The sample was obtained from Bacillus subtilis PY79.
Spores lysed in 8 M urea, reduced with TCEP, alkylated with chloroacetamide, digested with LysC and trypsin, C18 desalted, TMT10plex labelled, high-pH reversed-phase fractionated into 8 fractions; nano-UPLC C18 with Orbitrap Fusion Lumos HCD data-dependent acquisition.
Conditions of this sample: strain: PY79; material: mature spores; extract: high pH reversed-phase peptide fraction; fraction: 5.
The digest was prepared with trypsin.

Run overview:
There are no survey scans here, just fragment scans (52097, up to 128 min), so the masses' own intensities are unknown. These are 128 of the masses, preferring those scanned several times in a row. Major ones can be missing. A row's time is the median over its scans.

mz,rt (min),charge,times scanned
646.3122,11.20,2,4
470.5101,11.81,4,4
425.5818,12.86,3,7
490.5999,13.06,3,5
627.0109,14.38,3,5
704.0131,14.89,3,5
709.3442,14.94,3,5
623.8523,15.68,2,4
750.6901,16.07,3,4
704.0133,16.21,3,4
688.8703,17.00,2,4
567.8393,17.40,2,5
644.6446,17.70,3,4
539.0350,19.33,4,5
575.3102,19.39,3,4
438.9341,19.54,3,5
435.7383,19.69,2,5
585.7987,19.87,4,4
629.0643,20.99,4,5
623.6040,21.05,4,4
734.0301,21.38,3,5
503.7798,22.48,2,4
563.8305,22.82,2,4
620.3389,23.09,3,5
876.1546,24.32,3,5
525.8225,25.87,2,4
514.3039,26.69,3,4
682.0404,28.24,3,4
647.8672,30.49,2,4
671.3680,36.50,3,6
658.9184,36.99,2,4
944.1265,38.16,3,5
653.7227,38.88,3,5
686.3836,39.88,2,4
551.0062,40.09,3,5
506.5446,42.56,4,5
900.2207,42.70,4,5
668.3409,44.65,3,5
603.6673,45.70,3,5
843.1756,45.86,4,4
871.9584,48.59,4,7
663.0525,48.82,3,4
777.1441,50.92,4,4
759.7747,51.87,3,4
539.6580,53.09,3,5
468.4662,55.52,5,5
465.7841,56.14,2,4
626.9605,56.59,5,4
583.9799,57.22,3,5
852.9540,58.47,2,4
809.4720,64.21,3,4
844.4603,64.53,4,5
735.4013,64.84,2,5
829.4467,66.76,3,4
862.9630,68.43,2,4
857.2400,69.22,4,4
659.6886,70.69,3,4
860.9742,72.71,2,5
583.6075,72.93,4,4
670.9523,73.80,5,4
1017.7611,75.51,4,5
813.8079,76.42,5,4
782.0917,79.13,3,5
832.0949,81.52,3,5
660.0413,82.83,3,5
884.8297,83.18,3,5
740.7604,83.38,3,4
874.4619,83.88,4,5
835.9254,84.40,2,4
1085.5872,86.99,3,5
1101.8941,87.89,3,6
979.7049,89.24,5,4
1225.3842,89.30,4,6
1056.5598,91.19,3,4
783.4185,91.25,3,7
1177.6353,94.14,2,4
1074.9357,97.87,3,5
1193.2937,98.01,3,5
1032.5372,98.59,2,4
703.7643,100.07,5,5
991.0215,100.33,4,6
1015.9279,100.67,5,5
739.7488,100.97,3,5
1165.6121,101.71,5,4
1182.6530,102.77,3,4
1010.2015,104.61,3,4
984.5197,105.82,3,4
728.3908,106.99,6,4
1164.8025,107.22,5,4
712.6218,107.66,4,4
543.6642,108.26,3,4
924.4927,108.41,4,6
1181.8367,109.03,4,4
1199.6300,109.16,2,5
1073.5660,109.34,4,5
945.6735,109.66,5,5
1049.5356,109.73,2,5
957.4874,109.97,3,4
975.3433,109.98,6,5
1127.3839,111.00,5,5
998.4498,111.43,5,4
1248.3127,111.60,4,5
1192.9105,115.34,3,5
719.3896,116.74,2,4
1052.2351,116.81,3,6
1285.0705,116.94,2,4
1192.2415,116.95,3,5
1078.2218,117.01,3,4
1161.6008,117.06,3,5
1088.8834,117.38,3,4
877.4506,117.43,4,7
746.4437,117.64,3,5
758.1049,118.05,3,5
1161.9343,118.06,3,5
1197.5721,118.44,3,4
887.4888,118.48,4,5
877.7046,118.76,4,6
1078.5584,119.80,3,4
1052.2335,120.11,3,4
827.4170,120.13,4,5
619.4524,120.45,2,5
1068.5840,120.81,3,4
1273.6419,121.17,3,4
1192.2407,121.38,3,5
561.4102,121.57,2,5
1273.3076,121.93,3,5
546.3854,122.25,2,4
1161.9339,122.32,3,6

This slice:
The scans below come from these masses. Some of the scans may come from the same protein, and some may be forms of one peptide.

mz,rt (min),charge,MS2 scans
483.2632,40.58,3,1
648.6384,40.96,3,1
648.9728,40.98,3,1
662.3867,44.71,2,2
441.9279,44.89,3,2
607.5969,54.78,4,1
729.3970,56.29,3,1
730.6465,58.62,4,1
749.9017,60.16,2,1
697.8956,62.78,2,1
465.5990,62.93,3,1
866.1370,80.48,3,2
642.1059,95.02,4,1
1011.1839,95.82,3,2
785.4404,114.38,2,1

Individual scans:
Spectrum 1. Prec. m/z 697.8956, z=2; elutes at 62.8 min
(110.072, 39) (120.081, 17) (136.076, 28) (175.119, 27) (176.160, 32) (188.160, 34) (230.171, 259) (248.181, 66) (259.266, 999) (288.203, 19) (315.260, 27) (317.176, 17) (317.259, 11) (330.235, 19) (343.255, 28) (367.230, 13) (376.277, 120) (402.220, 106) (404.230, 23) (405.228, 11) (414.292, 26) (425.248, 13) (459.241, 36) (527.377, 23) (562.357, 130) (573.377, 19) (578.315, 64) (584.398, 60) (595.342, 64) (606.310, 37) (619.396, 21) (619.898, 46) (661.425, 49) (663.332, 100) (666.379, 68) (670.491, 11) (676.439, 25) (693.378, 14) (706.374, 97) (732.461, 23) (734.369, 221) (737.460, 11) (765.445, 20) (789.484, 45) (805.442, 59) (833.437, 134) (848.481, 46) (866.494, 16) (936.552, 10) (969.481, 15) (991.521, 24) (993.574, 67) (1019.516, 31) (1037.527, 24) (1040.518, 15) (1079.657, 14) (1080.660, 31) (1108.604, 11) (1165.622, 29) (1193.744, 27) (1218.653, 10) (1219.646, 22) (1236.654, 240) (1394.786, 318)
Peptide: (+229.16)-GDGFGAVWK(+229.16)
Match confidence: 99%
From: Protein hit (hit, O07513)
Matched peaks: imm(F) 120.08; whole tag 230.17; y1 376.28; b2 402.22; b3 459.24; y2 562.36; a4 578.32; b4 606.31; y3 661.43; b5 663.33; a6 706.37; y4 732.46; b6 734.37; y5 789.48; a7 805.44; b7 833.44; y6 936.55; a8 991.52; y7 993.57; b8 1019.52; y8 1108.60; parent 1394.79

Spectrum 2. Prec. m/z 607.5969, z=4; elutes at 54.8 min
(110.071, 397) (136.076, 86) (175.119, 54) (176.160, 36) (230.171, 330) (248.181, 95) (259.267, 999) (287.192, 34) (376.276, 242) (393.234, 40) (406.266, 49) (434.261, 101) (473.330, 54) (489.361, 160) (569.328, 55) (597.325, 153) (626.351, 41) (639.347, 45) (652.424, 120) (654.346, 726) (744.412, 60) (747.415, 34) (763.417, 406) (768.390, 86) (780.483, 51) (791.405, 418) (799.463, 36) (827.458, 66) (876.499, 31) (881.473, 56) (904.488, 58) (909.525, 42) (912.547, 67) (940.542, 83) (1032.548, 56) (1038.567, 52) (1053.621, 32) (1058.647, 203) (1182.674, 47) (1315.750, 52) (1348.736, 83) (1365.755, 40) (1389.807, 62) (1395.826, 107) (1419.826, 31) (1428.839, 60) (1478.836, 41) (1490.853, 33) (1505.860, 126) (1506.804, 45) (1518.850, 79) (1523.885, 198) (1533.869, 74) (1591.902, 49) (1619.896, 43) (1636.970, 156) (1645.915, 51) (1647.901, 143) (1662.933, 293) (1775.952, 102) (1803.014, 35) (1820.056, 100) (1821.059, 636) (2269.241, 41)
Peptide: (+229.16)-GFYGHIQK(+229.16)EEQYLK(+229.16)
Match confidence: 99%
From: Uncharacterized protein YjaZ (yjaZ, O31596)
Matched peaks: imm(H) 110.07; imm(Y) 136.08; whole tag 230.17; b1 287.19; y1 376.28; a2 406.27; b2 434.26; y2 489.36; a3 569.33; b3 597.33; a4 626.35; y3 652.42; b4 654.35; int(QK(+229.16)EE) 744.41; y4 780.48; b5 791.41; a6 876.50; b6 904.49; y5 909.53; b7 1032.55; y6 1038.57; b8 1389.81; y7 1395.83; a9 1490.85; b9 1518.85; y8 1523.89; a10 1619.90; y9 1636.97; b10 1647.90; b11 1775.95

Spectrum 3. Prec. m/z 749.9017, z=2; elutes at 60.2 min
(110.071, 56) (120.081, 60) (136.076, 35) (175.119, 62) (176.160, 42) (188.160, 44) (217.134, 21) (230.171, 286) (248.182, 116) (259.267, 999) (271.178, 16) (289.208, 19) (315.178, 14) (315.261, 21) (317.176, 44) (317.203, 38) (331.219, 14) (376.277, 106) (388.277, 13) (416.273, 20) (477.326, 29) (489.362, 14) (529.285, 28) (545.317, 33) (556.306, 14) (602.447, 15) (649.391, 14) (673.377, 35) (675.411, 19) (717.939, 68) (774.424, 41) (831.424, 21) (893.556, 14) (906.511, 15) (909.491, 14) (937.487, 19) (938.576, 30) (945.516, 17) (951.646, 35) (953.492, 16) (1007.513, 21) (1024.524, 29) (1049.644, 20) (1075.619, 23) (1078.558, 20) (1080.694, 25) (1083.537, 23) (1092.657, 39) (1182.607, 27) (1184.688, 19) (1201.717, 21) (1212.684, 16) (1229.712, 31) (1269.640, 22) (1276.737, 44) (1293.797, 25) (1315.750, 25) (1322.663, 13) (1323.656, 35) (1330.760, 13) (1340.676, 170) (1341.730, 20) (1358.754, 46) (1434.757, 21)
Peptide: (+229.16)-SVEQTYSWLR as its M+1 isotope
Match confidence: 90%
From: Uncharacterized protein YjaZ (yjaZ, O31596)
Matched peaks: imm(Y) 136.08; y1 175.12; whole tag 230.17; y2-NH3 271.18; a1 289.21; b1 317.20; a2 388.28; b2 416.27; b3 545.32; b4 673.38; b5 774.42; a6 909.49; b6 937.49; y7 953.49; b7 1024.52

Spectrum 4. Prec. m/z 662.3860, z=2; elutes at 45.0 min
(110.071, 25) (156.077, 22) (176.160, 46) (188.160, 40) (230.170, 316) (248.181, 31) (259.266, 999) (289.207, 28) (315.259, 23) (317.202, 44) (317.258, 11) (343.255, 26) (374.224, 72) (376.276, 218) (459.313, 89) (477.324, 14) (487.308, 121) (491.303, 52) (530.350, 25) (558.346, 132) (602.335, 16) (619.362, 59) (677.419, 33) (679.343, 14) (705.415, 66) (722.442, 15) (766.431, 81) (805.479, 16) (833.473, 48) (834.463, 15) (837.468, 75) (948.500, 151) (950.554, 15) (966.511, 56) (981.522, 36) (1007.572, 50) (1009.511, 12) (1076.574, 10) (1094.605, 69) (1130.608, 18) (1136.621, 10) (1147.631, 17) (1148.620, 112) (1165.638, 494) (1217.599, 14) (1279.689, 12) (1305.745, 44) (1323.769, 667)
Peptide: (+229.16)-SGLAFQDK(+229.16)
Match confidence: 99%
From: Uncharacterized protein YjaZ (yjaZ, O31596)
Matched peaks: whole tag 230.17; a1 289.21; b1 317.20; b2 374.22; y1 376.28; a3 459.31; b3 487.31; y2 491.30; a4 530.35; b4 558.35; y3-NH3 602.34; y3 619.36; a5 677.42; b5 705.42; y4 766.43; a6 805.48; b6 833.47; y5 837.47; b7 948.50; y6 950.55; y7 1007.57; parent 1323.77

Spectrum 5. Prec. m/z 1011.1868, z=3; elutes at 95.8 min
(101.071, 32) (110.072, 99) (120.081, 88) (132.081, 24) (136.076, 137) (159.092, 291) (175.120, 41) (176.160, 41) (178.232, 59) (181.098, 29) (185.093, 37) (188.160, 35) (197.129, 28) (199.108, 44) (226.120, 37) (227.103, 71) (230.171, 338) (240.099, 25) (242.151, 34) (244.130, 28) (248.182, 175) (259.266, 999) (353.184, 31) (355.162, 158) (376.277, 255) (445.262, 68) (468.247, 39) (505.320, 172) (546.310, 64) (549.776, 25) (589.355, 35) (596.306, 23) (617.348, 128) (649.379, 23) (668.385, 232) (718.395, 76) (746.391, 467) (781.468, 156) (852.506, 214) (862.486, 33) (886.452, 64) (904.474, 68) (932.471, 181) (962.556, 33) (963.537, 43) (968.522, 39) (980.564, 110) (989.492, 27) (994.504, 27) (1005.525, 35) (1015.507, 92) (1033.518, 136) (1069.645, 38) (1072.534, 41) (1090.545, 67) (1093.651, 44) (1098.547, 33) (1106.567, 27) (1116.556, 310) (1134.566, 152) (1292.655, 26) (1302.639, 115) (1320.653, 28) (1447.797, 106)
Peptide: (+229.16)-SQTAEWTTWYTPEQLQALYEK(+229.16)
Match confidence: 99%
From: Uncharacterized protein YjaZ (yjaZ, O31596)
Matched peaks: imm(Q) 101.07; imm(Y) 136.08; imm(W) 159.09; int(TP-H2O) 181.10; int(TP) 199.11; int(PE) 227.10; whole tag 230.17; int(QL) 242.15; int(PEQ) 355.16; y1 376.28; b2 445.26; int(PEQL) 468.25; y2 505.32; b3 546.31; a4 589.36; int(PEQLQ) 596.31; b4 617.35; y3 668.39; a5 718.40; b5 746.39; y4 781.47; y5 852.51; a6 904.47; b6 932.47; y6-H2O 962.56; y6-NH3 963.54; y6 980.56; a7 1005.53; b7-H2O 1015.51; b7 1033.52; y7 1093.65; a8 1106.57; b8-H2O 1116.56; b8 1134.57; a9 1292.66; b9-H2O 1302.64; b9 1320.65; y10 1447.80

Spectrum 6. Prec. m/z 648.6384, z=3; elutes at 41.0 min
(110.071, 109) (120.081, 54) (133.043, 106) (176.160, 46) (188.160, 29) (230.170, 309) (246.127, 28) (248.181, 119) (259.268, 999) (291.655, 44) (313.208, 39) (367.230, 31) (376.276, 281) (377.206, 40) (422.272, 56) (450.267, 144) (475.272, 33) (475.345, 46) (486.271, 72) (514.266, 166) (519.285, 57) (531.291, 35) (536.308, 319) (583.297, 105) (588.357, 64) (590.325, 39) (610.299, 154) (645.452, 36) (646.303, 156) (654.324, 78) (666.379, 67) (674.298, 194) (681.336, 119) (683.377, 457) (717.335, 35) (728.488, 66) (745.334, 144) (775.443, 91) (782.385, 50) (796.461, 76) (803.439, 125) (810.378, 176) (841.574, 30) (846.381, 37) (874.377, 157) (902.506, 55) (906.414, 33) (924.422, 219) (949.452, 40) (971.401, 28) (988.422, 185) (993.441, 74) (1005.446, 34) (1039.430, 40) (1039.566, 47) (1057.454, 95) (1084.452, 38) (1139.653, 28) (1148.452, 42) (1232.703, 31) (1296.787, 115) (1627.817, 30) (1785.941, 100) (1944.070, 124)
Peptide: (+229.16)-M(+15.99)HC(+57.02)AENC(+57.02)IFC(+57.02)K(+229.16)
Match confidence: 99%
From: Protein hit (hit, O07513)
Matched peaks: imm(H) 110.07; imm(F) 120.08; imm(C(cam)) 133.04; whole tag 230.17; y1 376.28; b1 377.21; b2-CH4SO 450.27; a2 486.27; b2 514.27; y2-NH3 519.29; y2 536.31; b3-CH4SO 610.30; a3 646.30; b3 674.30; b4-CH4SO 681.34; y3 683.38; a4 717.34; b4 745.33; y4 796.46; b5-CH4SO 810.38; a5 846.38; b5 874.38; b6-CH4SO 924.42; b6-NH3 971.40; b6 988.42; b7-CH4SO 1084.45; b7 1148.45

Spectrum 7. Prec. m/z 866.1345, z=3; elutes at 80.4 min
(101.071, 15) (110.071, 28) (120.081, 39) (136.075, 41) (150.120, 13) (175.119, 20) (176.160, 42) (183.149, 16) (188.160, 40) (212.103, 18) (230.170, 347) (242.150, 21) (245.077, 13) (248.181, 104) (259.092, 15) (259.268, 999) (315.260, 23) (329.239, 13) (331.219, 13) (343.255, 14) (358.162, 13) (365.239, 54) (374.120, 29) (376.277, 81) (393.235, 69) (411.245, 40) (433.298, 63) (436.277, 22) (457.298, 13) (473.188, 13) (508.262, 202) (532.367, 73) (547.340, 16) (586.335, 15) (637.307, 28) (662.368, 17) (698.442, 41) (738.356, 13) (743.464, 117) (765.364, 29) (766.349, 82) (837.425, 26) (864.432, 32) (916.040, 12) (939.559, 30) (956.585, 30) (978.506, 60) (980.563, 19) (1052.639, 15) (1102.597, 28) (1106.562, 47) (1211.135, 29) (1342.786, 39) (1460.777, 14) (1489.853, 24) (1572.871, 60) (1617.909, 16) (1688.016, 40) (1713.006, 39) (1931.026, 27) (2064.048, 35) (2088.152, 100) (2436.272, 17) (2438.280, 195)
Peptide: (+229.16)-YN(+0.98)EEVIQFC(+57.02)LIGRPNVGK(+229.16) as its M+1 isotope
Match confidence: 90%
From: GTPase Der (der, P50743)
Matched peaks: imm(Q) 101.07; imm(F) 120.08; imm(Y) 136.08; whole tag 230.17; int(EEV) 358.16; a1 365.24; int(N(+0.98)EE) 374.12; y1 376.28; b1 393.24; y2 433.30; int(N(+0.98)EEV) 473.19; b2 508.26; y3 532.37; b3 637.31; a4 738.36; y5 743.46; b4 766.35; y7-NH3 939.56; y7 956.59; b6 978.51; y8-NH3 1052.64; b7 1106.56; y10 1342.79; y11 1489.85; y12 1617.91; b15 2064.05; y16 2088.15

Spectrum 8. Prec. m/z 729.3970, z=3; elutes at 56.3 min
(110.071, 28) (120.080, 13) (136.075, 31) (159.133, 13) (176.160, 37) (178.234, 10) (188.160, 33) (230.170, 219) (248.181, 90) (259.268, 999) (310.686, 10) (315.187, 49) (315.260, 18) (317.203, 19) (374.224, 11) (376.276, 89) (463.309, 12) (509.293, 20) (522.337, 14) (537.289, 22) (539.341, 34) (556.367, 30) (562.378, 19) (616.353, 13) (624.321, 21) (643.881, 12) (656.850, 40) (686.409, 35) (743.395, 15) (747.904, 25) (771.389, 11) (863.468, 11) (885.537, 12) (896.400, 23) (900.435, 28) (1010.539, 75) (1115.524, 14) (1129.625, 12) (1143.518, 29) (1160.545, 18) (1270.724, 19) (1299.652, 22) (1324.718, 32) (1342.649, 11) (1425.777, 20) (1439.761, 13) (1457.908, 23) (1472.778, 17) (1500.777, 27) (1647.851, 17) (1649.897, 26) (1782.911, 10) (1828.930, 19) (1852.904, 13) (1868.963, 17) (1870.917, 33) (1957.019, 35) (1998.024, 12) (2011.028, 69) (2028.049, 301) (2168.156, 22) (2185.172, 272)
Peptide: (+229.16)-SGYSFENEK(+229.16)FYK(+229.16)
Match confidence: 90%
From: Uncharacterized protein YusG (yusG, O32173)
Matched peaks: imm(F) 120.08; imm(Y) 136.08; whole tag 230.17; b1 317.20; b2 374.22; y1 376.28; a3 509.29; y4++ 522.34; b3 537.29; y2 539.34; b4 624.32; y6++ 643.88; y3 686.41; a5 743.40; b5 771.39; b6 900.44; a8 1115.52; b8 1143.52; a9 1472.78; b9 1500.78; b10 1647.85; y9 1649.90

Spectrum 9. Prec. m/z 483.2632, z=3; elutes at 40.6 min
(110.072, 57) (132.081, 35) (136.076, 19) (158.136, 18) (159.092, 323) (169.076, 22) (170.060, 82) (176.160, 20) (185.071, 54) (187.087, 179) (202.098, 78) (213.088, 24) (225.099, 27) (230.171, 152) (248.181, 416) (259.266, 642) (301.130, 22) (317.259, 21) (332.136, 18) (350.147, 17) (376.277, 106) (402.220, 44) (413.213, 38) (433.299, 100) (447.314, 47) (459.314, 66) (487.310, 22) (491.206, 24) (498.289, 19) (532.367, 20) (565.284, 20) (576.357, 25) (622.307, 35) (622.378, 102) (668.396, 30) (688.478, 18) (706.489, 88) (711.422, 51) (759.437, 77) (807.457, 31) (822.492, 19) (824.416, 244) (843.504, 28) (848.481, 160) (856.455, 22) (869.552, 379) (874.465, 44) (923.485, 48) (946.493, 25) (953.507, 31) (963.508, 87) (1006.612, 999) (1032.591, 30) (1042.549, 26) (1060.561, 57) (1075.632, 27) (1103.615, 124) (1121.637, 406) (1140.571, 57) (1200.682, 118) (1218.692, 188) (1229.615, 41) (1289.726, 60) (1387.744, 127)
Peptide: (+229.16)-GDYGM(+15.99)FVGK(+229.16)
Match confidence: 90%
From: Nucleoside diphosphate kinase (ndk, P31103)
Matched peaks: imm(Y) 136.08; whole tag 230.17; y1 376.28; b2 402.22; y2 433.30; y3 532.37; b3 565.28; b4 622.31

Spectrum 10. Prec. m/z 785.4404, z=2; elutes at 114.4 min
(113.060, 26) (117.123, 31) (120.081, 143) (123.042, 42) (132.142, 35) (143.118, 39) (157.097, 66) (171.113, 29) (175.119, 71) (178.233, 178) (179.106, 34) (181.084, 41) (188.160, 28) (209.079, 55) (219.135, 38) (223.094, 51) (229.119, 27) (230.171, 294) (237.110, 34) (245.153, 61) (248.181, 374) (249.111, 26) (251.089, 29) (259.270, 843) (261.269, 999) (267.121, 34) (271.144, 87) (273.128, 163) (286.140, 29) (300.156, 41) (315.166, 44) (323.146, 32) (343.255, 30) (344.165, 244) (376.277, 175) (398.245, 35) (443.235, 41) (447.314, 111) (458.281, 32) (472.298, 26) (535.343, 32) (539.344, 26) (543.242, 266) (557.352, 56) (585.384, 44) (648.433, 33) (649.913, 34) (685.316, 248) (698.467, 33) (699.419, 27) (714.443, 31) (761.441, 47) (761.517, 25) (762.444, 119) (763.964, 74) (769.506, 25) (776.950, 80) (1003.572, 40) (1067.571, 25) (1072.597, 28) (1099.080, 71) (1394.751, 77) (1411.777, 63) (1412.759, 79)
Peptide: no confident match

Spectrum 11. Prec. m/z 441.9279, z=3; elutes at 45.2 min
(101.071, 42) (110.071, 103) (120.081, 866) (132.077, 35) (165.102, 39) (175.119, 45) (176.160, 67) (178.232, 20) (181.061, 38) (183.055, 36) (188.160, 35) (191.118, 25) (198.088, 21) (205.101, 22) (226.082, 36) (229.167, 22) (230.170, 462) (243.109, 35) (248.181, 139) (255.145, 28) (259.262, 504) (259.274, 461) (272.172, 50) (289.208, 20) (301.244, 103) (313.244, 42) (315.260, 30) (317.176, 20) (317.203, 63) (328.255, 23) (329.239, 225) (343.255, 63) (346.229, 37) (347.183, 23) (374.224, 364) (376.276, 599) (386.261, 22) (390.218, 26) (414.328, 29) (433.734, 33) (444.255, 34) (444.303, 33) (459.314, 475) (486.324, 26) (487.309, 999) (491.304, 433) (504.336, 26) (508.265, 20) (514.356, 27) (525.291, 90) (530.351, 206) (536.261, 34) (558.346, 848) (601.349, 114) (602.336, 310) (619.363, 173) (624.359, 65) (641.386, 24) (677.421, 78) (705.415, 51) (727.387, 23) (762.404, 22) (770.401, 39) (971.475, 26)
Same neutral mass as scan 4, at another charge and at about the same time. The peaks in common include scan 4's b1, b2, b3, b4, b5, y1, y2 and y3.
Peptide: (+229.16)-SGLAFQDK(+229.16)
Match confidence: 99%
From: Uncharacterized protein YjaZ (yjaZ, O31596)
Matched peaks: imm(Q) 101.07; imm(F) 120.08; whole tag 230.17; a1 289.21; b1 317.20; a2 346.23; b2 374.22; y1 376.28; a3 459.31; b3 487.31; y2 491.30; a4 530.35; b4 558.35; y3-H2O 601.35; y3-NH3 602.34; y3 619.36; a5 677.42; b5 705.42

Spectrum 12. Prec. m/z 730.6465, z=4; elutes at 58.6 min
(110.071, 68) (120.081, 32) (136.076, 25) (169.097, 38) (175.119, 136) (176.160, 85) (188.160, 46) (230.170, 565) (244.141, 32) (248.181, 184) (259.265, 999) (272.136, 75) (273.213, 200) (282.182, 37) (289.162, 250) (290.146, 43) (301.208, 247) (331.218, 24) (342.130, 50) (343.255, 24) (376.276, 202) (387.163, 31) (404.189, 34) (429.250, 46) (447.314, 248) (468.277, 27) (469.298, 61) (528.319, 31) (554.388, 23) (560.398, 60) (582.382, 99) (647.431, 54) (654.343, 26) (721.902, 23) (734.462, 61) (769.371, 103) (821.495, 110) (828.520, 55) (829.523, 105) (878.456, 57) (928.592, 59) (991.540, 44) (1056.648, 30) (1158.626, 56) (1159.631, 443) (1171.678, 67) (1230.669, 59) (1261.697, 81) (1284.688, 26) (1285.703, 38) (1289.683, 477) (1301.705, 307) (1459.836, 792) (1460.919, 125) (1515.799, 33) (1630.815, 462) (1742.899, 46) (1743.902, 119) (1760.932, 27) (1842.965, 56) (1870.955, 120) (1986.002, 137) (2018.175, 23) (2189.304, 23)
Peptide: (+229.16)-THADDYK(+229.16)PEDLQNISSSIAK(+229.16)
Match confidence: 99%
From: Protein hit (hit, O07513)
Matched peaks: imm(H) 110.07; imm(Y) 136.08; whole tag 230.17; b1 331.22; int(PED) 342.13; y1 376.28; y2 447.31; b2 468.28; y3 560.40; y4 647.43; b4 654.34; y5 734.46; b5 769.37; y6 821.50; a7 1261.70; b7 1289.68; b9 1515.80; b10 1630.82; b11 1743.90; b13 1986.00

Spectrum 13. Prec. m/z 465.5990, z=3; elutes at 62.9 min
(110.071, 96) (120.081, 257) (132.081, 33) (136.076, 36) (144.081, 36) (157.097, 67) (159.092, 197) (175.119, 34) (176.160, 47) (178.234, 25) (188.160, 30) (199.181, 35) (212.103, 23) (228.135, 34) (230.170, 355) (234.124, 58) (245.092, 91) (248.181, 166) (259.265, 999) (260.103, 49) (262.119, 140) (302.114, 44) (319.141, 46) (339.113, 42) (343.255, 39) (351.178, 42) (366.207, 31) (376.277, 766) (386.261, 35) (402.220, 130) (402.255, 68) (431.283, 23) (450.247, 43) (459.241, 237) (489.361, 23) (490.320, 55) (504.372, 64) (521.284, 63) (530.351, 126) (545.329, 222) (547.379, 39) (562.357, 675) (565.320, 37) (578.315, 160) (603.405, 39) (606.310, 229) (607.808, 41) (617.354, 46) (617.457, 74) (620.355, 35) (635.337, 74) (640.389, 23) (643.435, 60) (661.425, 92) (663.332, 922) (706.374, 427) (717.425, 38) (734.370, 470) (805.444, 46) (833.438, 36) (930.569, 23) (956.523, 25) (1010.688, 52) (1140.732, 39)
The same neutral mass as scan 1, at another charge and at about the same time. Recurring here: scan 1's b3, b4, b5, b6, b7, y1, y2 and y3.
Peptide: (+229.16)-GDGFGAVWK(+229.16)
Match confidence: 99%
From: Protein hit (hit, O07513)
Matched peaks: imm(F) 120.08; imm(W) 159.09; int(GAV) 228.14; whole tag 230.17; int(GFG) 262.12; y1 376.28; b2 402.22; b3 459.24; y2-NH3 545.33; y2 562.36; a4 578.32; b4 606.31; a5 635.34; y3 661.43; b5 663.33; a6 706.37; b6 734.37; a7 805.44; b7 833.44

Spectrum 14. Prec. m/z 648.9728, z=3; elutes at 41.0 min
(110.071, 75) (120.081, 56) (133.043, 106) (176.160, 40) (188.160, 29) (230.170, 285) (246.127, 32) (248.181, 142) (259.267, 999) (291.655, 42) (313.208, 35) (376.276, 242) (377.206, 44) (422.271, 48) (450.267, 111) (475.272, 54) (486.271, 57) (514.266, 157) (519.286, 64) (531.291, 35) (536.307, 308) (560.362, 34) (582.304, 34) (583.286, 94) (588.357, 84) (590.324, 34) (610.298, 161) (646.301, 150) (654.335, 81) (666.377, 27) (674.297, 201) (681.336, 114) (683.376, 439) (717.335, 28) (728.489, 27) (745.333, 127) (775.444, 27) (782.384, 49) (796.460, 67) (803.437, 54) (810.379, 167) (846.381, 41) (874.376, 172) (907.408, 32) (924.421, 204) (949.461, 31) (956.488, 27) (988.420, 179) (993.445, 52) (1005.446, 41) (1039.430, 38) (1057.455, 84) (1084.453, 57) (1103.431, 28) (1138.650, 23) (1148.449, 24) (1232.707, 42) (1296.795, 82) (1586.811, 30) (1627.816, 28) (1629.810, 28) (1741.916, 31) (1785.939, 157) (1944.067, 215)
Peptide: (+229.16)-M(+15.99)HC(+57.02)AENC(+57.02)IFC(+57.02)K(+229.16) as its M+1 isotope
Match confidence: 99%
From: Protein hit (hit, O07513)
Matched peaks: imm(H) 110.07; imm(F) 120.08; imm(C(cam)) 133.04; whole tag 230.17; y1 376.28; b1 377.21; b2-CH4SO 450.27; a2 486.27; b2 514.27; y2-NH3 519.29; y2 536.31; b3-CH4SO 610.30; a3 646.30; b3 674.30; b4-CH4SO 681.34; y3 683.38; a4 717.34; b4 745.33; y4 796.46; b5-CH4SO 810.38; a5 846.38; b5 874.38; b6-CH4SO 924.42; y5 956.49; b6 988.42; b7-CH4SO 1084.45; b7 1148.45

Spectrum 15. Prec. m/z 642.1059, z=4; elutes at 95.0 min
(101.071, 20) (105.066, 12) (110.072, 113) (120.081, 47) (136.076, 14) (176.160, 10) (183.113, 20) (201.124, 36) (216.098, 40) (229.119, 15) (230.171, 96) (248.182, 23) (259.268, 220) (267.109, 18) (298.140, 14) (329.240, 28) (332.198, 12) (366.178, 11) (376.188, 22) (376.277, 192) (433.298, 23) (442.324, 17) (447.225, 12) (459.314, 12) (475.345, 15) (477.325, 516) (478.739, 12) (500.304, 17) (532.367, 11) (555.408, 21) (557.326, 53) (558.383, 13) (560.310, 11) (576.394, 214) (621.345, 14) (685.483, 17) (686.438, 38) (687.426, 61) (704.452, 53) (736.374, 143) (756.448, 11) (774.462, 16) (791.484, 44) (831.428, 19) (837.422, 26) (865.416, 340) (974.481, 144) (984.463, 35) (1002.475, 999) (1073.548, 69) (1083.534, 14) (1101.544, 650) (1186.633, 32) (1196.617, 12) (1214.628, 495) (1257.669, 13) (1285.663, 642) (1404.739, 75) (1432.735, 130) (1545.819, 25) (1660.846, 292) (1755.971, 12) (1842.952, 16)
Peptide: (+229.16)-VYEDEHVLAFLDISQVTK(+229.16) as its M+1 isotope
Match confidence: 99%
From: Protein hit (hit, O07513)
Matched peaks: imm(Q) 101.07; imm(H) 110.07; imm(F) 120.08; imm(Y) 136.08; int(IS-H2O) 183.11; int(IS) 201.12; int(SQ) 216.10; int(LD) 229.12; whole tag 230.17; int(EH) 267.11; b1 329.24; int(LAF) 332.20; int(EHV) 366.18; int(FLD) 376.19; y1 376.28; int(AFLD) 447.23; y2-H2O 459.31; y2 477.33; y3-H2O 558.38; y3 576.39; b3 621.35; y4-H2O 686.44; y4-NH3 687.43; y4 704.45; b4 736.37; y5-NH3 774.46; y5 791.48; a5 837.42; b5 865.42; a6 974.48; b6-H2O 984.46; b6 1002.48; a7 1073.55; b7-H2O 1083.53; b7 1101.54; a8 1186.63; b8-H2O 1196.62; b8 1214.63; a9 1257.67; b9 1285.66; a10 1404.74; b10 1432.74; b11 1545.82; b12 1660.85; b14-H2O 1842.95

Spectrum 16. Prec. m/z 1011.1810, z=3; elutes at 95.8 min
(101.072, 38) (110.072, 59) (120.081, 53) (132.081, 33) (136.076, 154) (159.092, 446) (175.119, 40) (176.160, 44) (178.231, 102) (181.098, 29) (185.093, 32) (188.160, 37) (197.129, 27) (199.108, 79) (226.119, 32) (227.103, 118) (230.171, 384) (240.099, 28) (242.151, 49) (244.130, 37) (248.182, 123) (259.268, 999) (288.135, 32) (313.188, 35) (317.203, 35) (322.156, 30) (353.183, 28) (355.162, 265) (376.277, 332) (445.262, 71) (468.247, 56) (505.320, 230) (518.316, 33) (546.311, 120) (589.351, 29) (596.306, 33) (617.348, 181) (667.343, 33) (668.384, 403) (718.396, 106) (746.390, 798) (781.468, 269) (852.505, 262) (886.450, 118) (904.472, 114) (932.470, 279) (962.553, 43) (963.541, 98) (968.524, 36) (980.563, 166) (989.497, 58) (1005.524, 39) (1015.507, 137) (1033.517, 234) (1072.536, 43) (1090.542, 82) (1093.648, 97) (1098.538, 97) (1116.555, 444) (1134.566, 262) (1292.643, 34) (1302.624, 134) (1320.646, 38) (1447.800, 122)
The same precursor as scan 5 and at about the same time. The peaks in common include scan 5's y1, y2, y3, y4, y5, y6, y7 and y10.
Peptide: (+229.16)-SQTAEWTTWYTPEQLQALYEK(+229.16)
Match confidence: 90%
From: Uncharacterized protein YjaZ (yjaZ, O31596)
Matched peaks: imm(Q) 101.07; imm(Y) 136.08; imm(W) 159.09; int(TP-H2O) 181.10; int(TP) 199.11; int(PE) 227.10; whole tag 230.17; int(QL) 242.15; int(WT) 288.14; int(LQA) 313.19; b1 317.20; int(PEQ) 355.16; y1 376.28; b2 445.26; int(PEQL) 468.25; y2 505.32; a3 518.32; b3 546.31; a4 589.35; int(PEQLQ) 596.31; b4 617.35; int(PEQLQA) 667.34; y3 668.38; a5 718.40; b5 746.39; y4 781.47; y5 852.51; a6 904.47; b6 932.47; y6-H2O 962.55; y6-NH3 963.54; y6 980.56; a7 1005.52; b7-H2O 1015.51; b7 1033.52; y7 1093.65; b8-H2O 1116.56; b8 1134.57; a9 1292.64; b9-H2O 1302.62; b9 1320.65; y10 1447.80

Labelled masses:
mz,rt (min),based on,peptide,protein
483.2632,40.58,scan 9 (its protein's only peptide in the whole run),(+229.16)-GDYGM(+15.99)FVGK(+229.16),ndk (rests on one peptide)
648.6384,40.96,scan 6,(+229.16)-M(+15.99)HC(+57.02)AENC(+57.02)IFC(+57.02)K(+229.16),hit
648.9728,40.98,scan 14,(+229.16)-M(+15.99)HC(+57.02)AENC(+57.02)IFC(+57.02)K(+229.16) as its M+1 isotope,hit
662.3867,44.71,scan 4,(+229.16)-SGLAFQDK(+229.16),yjaZ
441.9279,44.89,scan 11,(+229.16)-SGLAFQDK(+229.16),yjaZ
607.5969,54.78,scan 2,(+229.16)-GFYGHIQK(+229.16)EEQYLK(+229.16),yjaZ
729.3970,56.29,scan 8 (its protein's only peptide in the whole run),(+229.16)-SGYSFENEK(+229.16)FYK(+229.16),yusG (rests on one peptide)
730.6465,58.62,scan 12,(+229.16)-THADDYK(+229.16)PEDLQNISSSIAK(+229.16),hit
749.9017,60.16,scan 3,(+229.16)-SVEQTYSWLR as its M+1 isotope,yjaZ
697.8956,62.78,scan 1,(+229.16)-GDGFGAVWK(+229.16),hit
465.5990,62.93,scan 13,(+229.16)-GDGFGAVWK(+229.16),hit
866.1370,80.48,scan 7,(+229.16)-YN(+0.98)EEVIQFC(+57.02)LIGRPNVGK(+229.16) as its M+1 isotope,der
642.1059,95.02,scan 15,(+229.16)-VYEDEHVLAFLDISQVTK(+229.16) as its M+1 isotope,hit
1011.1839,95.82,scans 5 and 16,(+229.16)-SQTAEWTTWYTPEQLQALYEK(+229.16),yjaZ
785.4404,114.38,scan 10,not assigned,-

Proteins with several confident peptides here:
- Scans 1, 6, 12, 13, 14 and 15: 4 peptides of Protein hit (hit, O07513). These scans cover residues 1-11, 22-39 and 112-140 of its 145 residues.
- Scans 2, 3, 4, 5, 11 and 16: 4 peptides of Uncharacterized protein YjaZ (yjaZ, O31596). These scans cover residues 2-11, 65-78, 108-115 and 176-196 of its 261 residues.